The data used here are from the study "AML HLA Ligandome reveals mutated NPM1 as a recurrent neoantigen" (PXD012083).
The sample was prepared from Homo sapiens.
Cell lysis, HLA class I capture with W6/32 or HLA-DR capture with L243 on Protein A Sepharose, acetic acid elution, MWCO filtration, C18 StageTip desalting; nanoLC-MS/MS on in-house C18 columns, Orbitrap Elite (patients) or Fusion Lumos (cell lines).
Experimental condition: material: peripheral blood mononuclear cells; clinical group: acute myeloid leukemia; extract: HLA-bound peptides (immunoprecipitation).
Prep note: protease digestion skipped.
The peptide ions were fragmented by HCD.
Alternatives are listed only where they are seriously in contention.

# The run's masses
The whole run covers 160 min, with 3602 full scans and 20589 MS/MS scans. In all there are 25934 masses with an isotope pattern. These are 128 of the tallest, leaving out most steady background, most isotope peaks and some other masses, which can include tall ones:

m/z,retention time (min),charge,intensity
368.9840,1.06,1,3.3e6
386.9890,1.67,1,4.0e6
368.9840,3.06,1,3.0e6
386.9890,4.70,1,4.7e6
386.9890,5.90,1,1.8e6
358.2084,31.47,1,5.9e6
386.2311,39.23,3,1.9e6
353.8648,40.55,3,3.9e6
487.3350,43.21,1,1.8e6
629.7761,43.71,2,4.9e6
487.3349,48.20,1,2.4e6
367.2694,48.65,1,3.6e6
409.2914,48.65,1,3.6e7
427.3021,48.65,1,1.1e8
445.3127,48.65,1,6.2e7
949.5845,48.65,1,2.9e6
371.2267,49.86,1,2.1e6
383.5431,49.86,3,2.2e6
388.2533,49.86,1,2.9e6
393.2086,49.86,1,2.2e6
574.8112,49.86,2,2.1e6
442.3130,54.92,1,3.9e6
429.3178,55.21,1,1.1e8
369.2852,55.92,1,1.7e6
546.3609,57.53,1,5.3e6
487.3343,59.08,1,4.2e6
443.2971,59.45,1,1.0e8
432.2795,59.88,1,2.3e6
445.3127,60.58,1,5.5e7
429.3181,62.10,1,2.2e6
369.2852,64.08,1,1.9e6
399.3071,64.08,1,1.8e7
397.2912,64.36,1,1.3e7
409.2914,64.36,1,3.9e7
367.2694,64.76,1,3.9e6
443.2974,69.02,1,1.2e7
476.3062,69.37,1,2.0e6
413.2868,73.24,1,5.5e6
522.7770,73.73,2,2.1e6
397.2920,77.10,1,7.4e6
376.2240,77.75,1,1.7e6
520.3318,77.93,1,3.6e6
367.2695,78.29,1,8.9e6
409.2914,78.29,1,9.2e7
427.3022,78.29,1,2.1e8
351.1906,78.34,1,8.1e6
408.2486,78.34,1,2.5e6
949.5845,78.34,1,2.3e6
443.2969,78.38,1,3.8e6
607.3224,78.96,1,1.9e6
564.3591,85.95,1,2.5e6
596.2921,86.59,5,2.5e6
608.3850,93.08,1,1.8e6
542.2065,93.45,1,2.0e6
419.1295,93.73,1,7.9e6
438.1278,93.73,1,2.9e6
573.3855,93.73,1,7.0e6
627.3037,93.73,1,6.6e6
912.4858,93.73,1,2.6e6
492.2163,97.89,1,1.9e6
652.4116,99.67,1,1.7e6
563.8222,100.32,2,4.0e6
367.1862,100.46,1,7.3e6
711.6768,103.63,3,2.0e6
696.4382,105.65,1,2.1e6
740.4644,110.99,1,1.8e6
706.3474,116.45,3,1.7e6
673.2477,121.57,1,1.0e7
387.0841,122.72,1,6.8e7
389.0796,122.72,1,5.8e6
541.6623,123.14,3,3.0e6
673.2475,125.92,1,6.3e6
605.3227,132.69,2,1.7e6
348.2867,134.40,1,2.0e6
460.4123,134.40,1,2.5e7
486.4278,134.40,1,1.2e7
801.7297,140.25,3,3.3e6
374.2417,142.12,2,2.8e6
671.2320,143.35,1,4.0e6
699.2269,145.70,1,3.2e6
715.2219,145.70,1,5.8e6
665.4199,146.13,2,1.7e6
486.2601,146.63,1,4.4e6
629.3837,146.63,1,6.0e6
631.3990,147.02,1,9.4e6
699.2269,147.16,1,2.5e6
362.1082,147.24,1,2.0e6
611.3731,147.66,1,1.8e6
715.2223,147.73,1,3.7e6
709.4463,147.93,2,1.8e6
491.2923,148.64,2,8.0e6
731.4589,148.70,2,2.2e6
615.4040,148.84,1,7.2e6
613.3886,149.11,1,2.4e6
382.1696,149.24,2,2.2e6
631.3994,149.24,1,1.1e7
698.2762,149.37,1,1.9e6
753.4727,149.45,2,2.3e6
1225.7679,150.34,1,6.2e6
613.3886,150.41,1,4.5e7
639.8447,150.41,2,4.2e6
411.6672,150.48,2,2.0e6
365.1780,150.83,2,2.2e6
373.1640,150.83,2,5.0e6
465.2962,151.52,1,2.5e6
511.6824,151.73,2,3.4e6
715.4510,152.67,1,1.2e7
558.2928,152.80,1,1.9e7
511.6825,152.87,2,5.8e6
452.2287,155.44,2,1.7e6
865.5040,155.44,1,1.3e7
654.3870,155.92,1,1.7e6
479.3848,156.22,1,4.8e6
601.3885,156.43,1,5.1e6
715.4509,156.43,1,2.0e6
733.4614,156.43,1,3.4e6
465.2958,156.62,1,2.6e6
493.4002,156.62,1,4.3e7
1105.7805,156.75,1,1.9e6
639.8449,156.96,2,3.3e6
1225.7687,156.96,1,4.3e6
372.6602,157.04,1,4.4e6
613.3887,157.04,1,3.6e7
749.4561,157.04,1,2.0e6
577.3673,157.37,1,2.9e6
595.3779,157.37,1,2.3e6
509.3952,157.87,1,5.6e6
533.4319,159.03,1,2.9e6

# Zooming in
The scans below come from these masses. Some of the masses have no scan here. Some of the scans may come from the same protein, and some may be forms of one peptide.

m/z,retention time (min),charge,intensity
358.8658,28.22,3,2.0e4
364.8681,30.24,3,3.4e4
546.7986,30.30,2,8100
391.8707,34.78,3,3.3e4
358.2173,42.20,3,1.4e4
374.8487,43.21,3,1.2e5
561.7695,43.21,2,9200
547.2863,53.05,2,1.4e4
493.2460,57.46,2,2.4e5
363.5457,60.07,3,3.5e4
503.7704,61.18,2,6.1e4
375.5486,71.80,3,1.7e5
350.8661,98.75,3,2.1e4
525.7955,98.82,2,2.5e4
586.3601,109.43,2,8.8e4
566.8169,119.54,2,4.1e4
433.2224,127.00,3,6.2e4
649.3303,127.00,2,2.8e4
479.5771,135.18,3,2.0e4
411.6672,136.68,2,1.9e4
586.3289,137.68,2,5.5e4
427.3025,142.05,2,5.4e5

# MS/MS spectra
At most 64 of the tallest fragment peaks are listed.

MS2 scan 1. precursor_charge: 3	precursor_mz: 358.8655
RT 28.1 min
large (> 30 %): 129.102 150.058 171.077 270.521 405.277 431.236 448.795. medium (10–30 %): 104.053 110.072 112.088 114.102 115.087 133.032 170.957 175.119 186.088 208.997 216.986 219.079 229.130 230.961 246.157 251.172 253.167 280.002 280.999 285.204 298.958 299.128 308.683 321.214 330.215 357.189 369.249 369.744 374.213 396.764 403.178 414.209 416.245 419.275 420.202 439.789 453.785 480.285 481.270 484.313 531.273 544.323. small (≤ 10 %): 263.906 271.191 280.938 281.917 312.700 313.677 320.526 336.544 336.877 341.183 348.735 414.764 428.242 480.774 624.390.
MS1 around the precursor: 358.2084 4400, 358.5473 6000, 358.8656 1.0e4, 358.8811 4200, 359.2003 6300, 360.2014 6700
What each peak is: 104.053 (immonium M), 112.088 (immonium R-NH3), 175.119 (y1), 219.079 (a2), 229.130 (y2-NH3), 246.157 (y2), 313.677 (b5-H2O 2+), 320.526 (y8 3+), 357.189 (y3-NH3), 374.213 (y3), 403.178 (b3), 414.209 (y4-NH3), 414.764 (y7 2+), 416.245 (int(MRK)), 431.236 (y4), 480.285 (y8 2+), 531.273 (b4), 544.323 (y5)
Possible sequences:
1) DMRKIGQAR (99%)

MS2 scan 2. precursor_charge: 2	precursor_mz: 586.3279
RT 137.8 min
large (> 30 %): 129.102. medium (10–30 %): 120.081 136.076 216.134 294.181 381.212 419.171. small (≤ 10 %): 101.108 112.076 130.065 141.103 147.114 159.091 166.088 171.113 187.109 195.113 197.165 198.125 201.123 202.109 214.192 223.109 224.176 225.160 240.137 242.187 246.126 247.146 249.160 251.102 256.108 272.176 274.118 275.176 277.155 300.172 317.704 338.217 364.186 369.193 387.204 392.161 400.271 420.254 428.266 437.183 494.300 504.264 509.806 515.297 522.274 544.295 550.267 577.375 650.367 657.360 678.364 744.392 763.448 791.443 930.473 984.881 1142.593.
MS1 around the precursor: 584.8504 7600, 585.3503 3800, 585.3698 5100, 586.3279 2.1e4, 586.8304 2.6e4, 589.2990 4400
What each peak is: 101.108 (a1), 120.081 (immonium F), 136.076 (immonium Y), 159.091 (immonium W), 166.088 (y1), 214.192 (a2), 224.176 (b2-H2O), 225.160 (b2-NH3), 242.187 (b2), 277.155 (y2-NH3), 294.181 (y2), 364.186 (y3-NH3), 369.193 (int(LWS-H2O)), 381.212 (y3), 387.204 (int(LWS)), 400.271 (a3), 419.171 (int(WSY-H2O)), 428.266 (b3), 437.183 (int(WSY)), 494.300 (y4), 515.297 (b4), 522.274 (y8 2+), 550.267 (int(LWSY)), 650.367 (a5), 657.360 (y5), 678.364 (b5), 744.392 (y6), 763.448 (a6), 791.443 (b6), 930.473 (y7)
Possible sequences:
1) KLWSYISKF (99%)

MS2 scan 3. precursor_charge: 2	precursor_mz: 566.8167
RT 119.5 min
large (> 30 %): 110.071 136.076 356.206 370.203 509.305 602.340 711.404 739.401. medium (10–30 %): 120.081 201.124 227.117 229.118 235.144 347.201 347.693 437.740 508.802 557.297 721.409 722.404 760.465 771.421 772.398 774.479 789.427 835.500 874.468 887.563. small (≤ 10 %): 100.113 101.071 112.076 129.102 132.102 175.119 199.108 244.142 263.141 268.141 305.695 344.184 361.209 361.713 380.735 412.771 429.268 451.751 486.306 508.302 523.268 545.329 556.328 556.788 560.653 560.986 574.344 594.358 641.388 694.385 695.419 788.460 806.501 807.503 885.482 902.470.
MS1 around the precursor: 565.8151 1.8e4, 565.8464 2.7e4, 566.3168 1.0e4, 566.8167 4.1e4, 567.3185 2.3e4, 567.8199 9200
What each peak is: 101.071 (a1), 110.071 (immonium H), 120.081 (immonium F), 132.102 (y1), 136.076 (immonium Y), 268.141 (b2-NH3), 370.203 (b6 2+), 545.329 (b4), 574.344 (a5), 602.340 (b5), 711.404 (a6), 739.401 (b6), 874.468 (a7), 902.470 (b7)
Possible sequences:
1) QRIFGHYVL (95%)

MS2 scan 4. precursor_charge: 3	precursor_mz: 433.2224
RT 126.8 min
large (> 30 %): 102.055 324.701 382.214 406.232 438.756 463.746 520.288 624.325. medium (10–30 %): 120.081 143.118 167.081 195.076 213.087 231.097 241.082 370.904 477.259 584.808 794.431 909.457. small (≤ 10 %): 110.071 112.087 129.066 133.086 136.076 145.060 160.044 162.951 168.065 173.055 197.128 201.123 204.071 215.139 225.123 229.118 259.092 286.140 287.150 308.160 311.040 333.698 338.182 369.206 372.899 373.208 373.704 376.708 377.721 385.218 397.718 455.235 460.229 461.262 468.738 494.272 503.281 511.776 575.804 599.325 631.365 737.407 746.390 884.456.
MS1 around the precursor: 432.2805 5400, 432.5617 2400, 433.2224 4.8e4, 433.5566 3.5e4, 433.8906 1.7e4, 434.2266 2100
What each peak is: 102.055 (a1), 112.087 (immonium R-NH3), 120.081 (immonium F), 136.076 (immonium Y), 145.060 (int(DG-CO)), 173.055 (int(DG)), 201.123 (int(LD-CO)), 229.118 (int(LD)), 231.097 (a2), 241.082 (b2-H2O), 259.092 (b2), 286.140 (int(LDG)), 338.182 (y2), 369.206 (y5-NH3 2+), 377.721 (y5 2+), 397.718 (y6-NH3 2+), 406.232 (y6 2+), 455.235 (y7-NH3 2+), 463.746 (y7 2+), 477.259 (y3-NH3), 511.776 (y8-NH3 2+), 520.288 (y8 2+), 575.804 (y9-H2O 2+), 584.808 (y9 2+), 624.325 (y4-NH3), 737.407 (y5-NH3), 794.431 (y6-NH3), 909.457 (y7-NH3)
Possible sequences:
1) EELDGLFRRY (98%)

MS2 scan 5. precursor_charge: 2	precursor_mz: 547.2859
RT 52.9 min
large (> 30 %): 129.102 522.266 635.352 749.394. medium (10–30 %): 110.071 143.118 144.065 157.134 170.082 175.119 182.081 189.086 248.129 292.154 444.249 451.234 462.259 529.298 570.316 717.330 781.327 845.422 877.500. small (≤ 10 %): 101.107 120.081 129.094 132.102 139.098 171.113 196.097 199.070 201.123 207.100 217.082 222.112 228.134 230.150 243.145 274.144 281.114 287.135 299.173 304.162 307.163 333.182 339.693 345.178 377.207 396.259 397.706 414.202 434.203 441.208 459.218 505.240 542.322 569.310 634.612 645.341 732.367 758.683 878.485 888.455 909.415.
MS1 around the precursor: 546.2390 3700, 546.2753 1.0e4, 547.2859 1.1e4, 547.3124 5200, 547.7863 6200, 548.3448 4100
What each peak is: 101.107 (immonium K), 120.081 (immonium F), 175.119 (y1), 189.086 (a2), 199.070 (b2-H2O), 217.082 (b2), 287.135 (y2-NH3), 299.173 (int(NIA)), 304.162 (y2), 345.178 (b3), 434.203 (y3-NH3), 441.208 (b4-H2O), 451.234 (y3), 459.218 (b4), 505.240 (y4-NH3), 522.266 (y4), 635.352 (y5), 732.367 (y6-NH3), 749.394 (y6), 877.500 (y7)
Possible sequences:
1) DTKNIAFER (99%)

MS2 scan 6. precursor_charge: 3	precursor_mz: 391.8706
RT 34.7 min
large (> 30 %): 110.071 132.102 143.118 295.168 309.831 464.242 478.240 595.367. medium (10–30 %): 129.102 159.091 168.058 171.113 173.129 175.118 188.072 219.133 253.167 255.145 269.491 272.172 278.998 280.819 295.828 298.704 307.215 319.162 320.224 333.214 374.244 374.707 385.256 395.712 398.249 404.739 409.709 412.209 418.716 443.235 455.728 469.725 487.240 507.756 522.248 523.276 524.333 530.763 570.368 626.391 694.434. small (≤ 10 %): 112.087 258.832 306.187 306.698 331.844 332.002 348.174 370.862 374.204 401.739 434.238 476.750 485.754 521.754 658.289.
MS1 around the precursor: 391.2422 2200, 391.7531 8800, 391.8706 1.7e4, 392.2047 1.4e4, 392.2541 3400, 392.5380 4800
What each peak is: 110.071 (immonium H), 112.087 (immonium R-NH3), 132.102 (y1), 219.133 (y2), 253.167 (b2-NH3), 469.725 (b8-NH3 2+), 478.240 (b8 2+), 521.754 (b9 2+), 522.248 (y9-NH3 2+), 530.763 (y9 2+)
Possible sequences:
1) LRMCRAHSSL (70%)

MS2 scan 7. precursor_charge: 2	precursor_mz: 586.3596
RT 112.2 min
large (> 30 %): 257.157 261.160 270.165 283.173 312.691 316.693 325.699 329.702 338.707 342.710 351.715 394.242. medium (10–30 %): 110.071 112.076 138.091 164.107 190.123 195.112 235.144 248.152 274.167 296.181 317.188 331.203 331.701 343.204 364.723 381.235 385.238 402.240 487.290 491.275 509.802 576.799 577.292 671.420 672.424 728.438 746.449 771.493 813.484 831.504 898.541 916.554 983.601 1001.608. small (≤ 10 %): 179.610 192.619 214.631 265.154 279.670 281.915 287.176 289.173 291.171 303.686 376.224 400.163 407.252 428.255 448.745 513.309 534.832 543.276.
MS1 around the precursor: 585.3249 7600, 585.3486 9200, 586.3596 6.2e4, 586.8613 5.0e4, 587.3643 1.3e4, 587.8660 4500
What each peak is: -
Possible sequences: none found

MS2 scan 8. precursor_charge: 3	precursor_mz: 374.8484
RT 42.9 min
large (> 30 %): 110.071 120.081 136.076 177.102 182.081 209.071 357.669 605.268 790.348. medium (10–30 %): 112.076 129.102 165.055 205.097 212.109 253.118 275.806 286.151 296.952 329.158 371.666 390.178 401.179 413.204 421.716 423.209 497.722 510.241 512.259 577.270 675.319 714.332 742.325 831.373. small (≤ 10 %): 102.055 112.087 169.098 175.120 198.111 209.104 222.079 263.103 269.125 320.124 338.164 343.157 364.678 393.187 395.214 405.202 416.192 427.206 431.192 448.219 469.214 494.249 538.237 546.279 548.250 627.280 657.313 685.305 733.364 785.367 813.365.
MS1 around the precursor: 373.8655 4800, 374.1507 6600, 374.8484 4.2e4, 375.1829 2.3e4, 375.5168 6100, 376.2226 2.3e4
What each peak is: 102.055 (immonium E), 110.071 (immonium H), 112.087 (immonium R-NH3), 120.081 (immonium F), 136.076 (immonium Y), 169.098 (b2-NH3), 177.102 (int(GF-CO)), 182.081 (y1), 205.097 (int(GF)), 209.104 (int(HA)), 253.118 (y2), 263.103 (int(FD)), 286.151 (int(ER)), 320.124 (int(GFD)), 329.158 (y5-H2O 2+), 338.164 (y5 2+), 390.178 (y3), 401.179 (int(DER)), 405.202 (int(ERH-H2O)), 423.209 (int(ERH)), 427.206 (b7-NH3 2+), 431.192 (b4-NH3), 448.219 (b4), 469.214 (y7 2+), 494.249 (int(ERHA)), 497.722 (y8 2+), 538.237 (int(DERH)), 546.279 (y4), 548.250 (int(FDER)), 657.313 (y5-H2O), 675.319 (y5), 733.364 (b6), 790.348 (y6)
Possible sequences:
1) KGFDERHAY (99%)

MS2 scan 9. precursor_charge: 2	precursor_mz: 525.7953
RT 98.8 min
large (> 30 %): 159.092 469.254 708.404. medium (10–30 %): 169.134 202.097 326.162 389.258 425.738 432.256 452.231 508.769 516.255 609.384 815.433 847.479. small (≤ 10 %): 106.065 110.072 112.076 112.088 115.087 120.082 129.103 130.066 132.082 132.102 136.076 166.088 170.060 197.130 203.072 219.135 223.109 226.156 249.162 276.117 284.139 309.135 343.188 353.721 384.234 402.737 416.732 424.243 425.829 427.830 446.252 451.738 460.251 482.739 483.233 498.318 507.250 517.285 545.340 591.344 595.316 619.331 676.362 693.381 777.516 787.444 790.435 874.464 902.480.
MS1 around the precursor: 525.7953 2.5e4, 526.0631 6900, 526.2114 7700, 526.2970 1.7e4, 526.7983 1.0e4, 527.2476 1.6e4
What each peak is: 112.088 (immonium R-NH3), 132.102 (y1), 136.076 (immonium Y), 159.092 (immonium W), 219.135 (y2), 326.162 (b2-NH3), 343.188 (b2), 416.732 (b6 2+), 424.243 (y7-NH3 2+), 432.256 (y4), 451.738 (b7-NH3 2+), 460.251 (b7 2+), 517.285 (precursor-NH3 2+), 545.340 (y5), 591.344 (a4), 619.331 (b4), 676.362 (b5), 708.404 (y6), 815.433 (b6-NH3), 847.479 (y7-NH3)
Possible sequences:
1) WRYIGRSL (99%)

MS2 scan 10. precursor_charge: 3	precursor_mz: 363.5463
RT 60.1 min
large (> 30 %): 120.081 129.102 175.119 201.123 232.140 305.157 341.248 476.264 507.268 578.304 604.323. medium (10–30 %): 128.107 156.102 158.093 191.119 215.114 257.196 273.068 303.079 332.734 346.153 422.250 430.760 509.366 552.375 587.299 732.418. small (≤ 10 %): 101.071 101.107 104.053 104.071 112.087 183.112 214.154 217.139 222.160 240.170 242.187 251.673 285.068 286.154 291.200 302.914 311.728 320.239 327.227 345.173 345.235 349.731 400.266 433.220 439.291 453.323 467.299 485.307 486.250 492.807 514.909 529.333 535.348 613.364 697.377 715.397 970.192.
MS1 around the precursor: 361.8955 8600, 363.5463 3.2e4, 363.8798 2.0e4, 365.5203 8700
What each peak is: 101.071 (immonium Q), 101.107 (immonium K), 104.053 (immonium M), 112.087 (immonium R-NH3), 158.093 (y1-NH3), 175.119 (y1), 201.123 (a2), 215.114 (y2-NH3), 232.140 (y2), 346.153 (y3-NH3), 422.250 (y7-NH3 2+), 430.760 (y7 2+), 467.299 (b4-H2O), 476.264 (y4), 485.307 (b4), 587.299 (y5-NH3), 604.323 (y5), 613.364 (b5), 715.397 (y6-NH3), 732.418 (y6)
Possible sequences:
1) DLKKQIMGR (99%)

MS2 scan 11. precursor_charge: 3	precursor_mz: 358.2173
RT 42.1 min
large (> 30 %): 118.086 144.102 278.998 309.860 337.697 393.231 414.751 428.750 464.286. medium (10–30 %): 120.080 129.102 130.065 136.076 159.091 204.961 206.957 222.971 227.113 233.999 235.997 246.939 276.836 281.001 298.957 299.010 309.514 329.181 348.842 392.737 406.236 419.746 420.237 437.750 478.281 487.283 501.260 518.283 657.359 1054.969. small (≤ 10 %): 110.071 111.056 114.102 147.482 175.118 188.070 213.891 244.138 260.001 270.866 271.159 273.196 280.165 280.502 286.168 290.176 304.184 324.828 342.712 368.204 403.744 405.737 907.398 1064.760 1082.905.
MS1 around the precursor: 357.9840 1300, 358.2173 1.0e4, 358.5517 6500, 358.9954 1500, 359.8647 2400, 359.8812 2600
What each peak is: 118.086 (y1), 159.091 (immonium W), 227.113 (b2-NH3), 244.138 (b2), 329.181 (b5 2+), 393.231 (b6 2+), 419.746 (b7-H2O 2+), 420.237 (b7-NH3 2+), 428.750 (b7 2+), 478.281 (b8 2+), 501.260 (b4), 657.359 (b5)
Possible sequences:
1) SRWARKAVV (99%)

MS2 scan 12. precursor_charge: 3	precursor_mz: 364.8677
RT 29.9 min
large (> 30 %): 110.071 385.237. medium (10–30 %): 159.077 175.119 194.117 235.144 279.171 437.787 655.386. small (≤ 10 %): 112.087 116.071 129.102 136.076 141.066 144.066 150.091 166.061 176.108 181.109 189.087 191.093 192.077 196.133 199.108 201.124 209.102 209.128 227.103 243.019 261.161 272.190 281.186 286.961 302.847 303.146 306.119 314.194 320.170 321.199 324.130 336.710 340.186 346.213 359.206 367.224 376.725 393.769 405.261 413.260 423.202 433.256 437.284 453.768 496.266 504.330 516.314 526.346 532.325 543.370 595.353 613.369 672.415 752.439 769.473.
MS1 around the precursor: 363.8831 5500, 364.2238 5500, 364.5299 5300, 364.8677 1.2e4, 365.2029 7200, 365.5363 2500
What each peak is: 110.071 (immonium H), 112.087 (immonium R-NH3), 159.077 (a2), 175.119 (y1), 181.109 (int(AH-CO)), 199.108 (int(PE-CO)), 209.102 (int(AH)), 227.103 (int(PE)), 272.190 (y4 2+), 302.847 (y7 3+), 306.119 (b3-H2O), 314.194 (y2-NH3), 324.130 (b3), 336.710 (y5 2+), 340.186 (int(PEL)), 376.725 (y6-NH3 2+), 385.237 (y6 2+), 413.260 (y3-NH3), 453.768 (y7 2+), 526.346 (y4-NH3), 543.370 (y4), 595.353 (int(PELVR)), 655.386 (y5-NH3), 672.415 (y5), 752.439 (y6-NH3), 769.473 (y6)
Possible sequences:
1) DAHPELVRR (99%)

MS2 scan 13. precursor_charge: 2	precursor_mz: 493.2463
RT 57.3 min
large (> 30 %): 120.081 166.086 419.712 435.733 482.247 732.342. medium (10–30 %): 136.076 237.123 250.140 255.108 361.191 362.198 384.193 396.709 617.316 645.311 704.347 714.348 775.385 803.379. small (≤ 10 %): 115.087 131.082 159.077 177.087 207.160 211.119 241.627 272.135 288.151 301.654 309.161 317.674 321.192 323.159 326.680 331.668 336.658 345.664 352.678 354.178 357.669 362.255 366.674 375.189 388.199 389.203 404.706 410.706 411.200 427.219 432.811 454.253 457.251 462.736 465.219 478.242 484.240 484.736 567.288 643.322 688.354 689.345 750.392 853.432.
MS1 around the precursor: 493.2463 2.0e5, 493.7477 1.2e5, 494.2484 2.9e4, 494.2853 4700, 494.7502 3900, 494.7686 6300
What each peak is: 120.081 (immonium F), 131.082 (int(SA-CO)), 136.076 (immonium Y), 159.077 (int(SA)), 166.086 (y1), 237.123 (y2), 241.627 (b4-NH3 2+), 250.140 (b4 2+), 255.108 (b2-NH3), 272.135 (b2), 323.159 (b5-NH3 2+), 331.668 (b5 2+), 366.674 (b6-NH3 2+), 375.189 (b6 2+), 410.706 (b7 2+), 427.219 (y7-NH3 2+), 435.733 (y7 2+), 478.242 (int(ARYS)), 482.247 (b4-NH3), 484.240 (precursor-H2O 2+), 484.736 (precursor-NH3 2+), 643.322 (y5), 645.311 (b5-NH3), 732.342 (b6-NH3), 803.379 (b7-NH3), 853.432 (y7-NH3)
Possible sequences:
1) DRARYSAF (99%)

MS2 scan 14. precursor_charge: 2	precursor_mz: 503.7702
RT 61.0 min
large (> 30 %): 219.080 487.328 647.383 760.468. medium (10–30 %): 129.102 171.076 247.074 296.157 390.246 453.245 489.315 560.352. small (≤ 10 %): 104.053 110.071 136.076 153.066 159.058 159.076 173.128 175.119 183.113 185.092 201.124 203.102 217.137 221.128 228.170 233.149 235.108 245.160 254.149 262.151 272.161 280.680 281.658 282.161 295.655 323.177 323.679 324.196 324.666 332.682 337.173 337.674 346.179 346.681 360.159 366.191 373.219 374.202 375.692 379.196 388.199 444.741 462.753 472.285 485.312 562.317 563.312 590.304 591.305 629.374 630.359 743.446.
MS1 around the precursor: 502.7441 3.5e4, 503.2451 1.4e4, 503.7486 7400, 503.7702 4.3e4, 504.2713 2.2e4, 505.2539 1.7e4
What each peak is: 104.053 (immonium M), 159.076 (int(SA)), 173.128 (int(IS-CO)), 175.119 (y1), 183.113 (int(IS-H2O)), 201.124 (int(IS)), 219.080 (a2), 228.170 (int(VK)), 245.160 (y4 2+), 247.074 (b2), 254.149 (int(ISA-H2O)), 262.151 (y2), 272.161 (int(ISA)), 280.680 (y5 2+), 324.196 (y6 2+), 360.159 (b3), 373.219 (y3-NH3), 390.246 (y3), 472.285 (y4-NH3), 489.315 (y4), 560.352 (y5), 629.374 (y6-H2O), 630.359 (y6-NH3), 647.383 (y6), 743.446 (y7-NH3), 760.468 (y7)
Possible sequences:
1) DMISAVKSR (99%)

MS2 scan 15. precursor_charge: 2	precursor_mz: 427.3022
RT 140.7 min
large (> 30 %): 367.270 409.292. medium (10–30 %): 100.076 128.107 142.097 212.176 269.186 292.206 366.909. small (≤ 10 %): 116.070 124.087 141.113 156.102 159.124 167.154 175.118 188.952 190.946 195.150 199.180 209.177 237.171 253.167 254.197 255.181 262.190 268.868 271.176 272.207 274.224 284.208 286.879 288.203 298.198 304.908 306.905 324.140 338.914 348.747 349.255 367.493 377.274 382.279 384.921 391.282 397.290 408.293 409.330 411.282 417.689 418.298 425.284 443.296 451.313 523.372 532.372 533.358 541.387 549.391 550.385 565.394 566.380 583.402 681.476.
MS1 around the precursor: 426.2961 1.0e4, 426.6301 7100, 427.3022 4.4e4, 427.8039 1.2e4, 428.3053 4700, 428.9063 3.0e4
What each peak is: -
Possible sequences: unknown

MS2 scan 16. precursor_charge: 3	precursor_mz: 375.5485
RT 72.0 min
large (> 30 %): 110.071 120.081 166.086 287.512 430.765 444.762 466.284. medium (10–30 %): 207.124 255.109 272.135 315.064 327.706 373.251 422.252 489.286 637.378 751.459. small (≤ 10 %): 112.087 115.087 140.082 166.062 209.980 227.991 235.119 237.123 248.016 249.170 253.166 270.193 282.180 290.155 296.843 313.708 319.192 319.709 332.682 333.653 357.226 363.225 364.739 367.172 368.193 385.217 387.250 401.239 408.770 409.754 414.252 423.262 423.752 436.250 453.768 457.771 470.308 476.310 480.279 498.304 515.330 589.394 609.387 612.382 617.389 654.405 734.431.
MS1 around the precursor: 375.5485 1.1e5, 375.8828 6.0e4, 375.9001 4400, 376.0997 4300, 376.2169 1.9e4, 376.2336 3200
What each peak is: 110.071 (immonium H), 112.087 (immonium R-NH3), 120.081 (immonium F), 166.086 (y1), 207.124 (int(PH-CO)), 235.119 (int(PH)), 237.123 (y2), 255.109 (b2-NH3), 270.193 (int(RL)), 272.135 (b2), 319.192 (b5-NH3 2+), 327.706 (b5 2+), 357.226 (a3), 368.193 (b3-NH3), 385.217 (b3), 436.250 (b7-NH3 2+), 444.762 (b7 2+), 470.308 (a4), 480.279 (b8 2+), 498.304 (b4), 637.378 (b5-NH3), 654.405 (b5), 734.431 (b6-NH3), 751.459 (b6)
Possible sequences:
1) DRLLRPHAF (99%)

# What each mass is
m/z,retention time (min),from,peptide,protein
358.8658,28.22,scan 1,DMRKIGQAR,PRPF6
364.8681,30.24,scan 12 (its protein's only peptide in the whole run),DAHPELVRR,KANK2 (rests on one peptide)
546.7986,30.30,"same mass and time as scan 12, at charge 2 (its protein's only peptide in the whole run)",DAHPELVRR,KANK2 (rests on one peptide)
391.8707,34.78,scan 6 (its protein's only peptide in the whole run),LRMCRAHSSL (uncertain),"CDK5RAP1, if the peptide is right (rests on one peptide)"
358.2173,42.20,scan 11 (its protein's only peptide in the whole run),SRWARKAVV,MESD (rests on one peptide)
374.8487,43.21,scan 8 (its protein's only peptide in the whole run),KGFDERHAY,TNKS (or a close relative) (rests on one peptide)
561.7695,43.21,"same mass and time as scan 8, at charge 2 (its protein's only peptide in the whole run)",KGFDERHAY,TNKS (or a close relative) (rests on one peptide)
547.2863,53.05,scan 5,DTKNIAFER,ANKRD13A
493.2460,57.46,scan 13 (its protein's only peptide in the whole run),DRARYSAF,RBM4 (or a close relative) (rests on one peptide)
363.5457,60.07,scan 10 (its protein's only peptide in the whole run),DLKKQIMGR,RBBP6 (rests on one peptide)
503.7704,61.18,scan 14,DMISAVKSR,BAZ1B
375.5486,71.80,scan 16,DRLLRPHAF,NFATC1
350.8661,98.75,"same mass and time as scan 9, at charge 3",WRYIGRSL,FNTA
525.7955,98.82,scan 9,WRYIGRSL,FNTA
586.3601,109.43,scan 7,unlabelled,-
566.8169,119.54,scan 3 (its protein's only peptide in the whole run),QRIFGHYVL,CUX1 (rests on one peptide)
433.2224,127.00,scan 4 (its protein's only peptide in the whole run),EELDGLFRRY,MEF2D (rests on one peptide)
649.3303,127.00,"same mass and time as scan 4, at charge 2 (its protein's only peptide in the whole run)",EELDGLFRRY,MEF2D (rests on one peptide)
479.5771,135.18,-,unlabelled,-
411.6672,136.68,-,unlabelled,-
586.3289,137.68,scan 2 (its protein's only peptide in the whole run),KLWSYISKF,RPS6KC1 (rests on one peptide)
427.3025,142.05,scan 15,unlabelled,-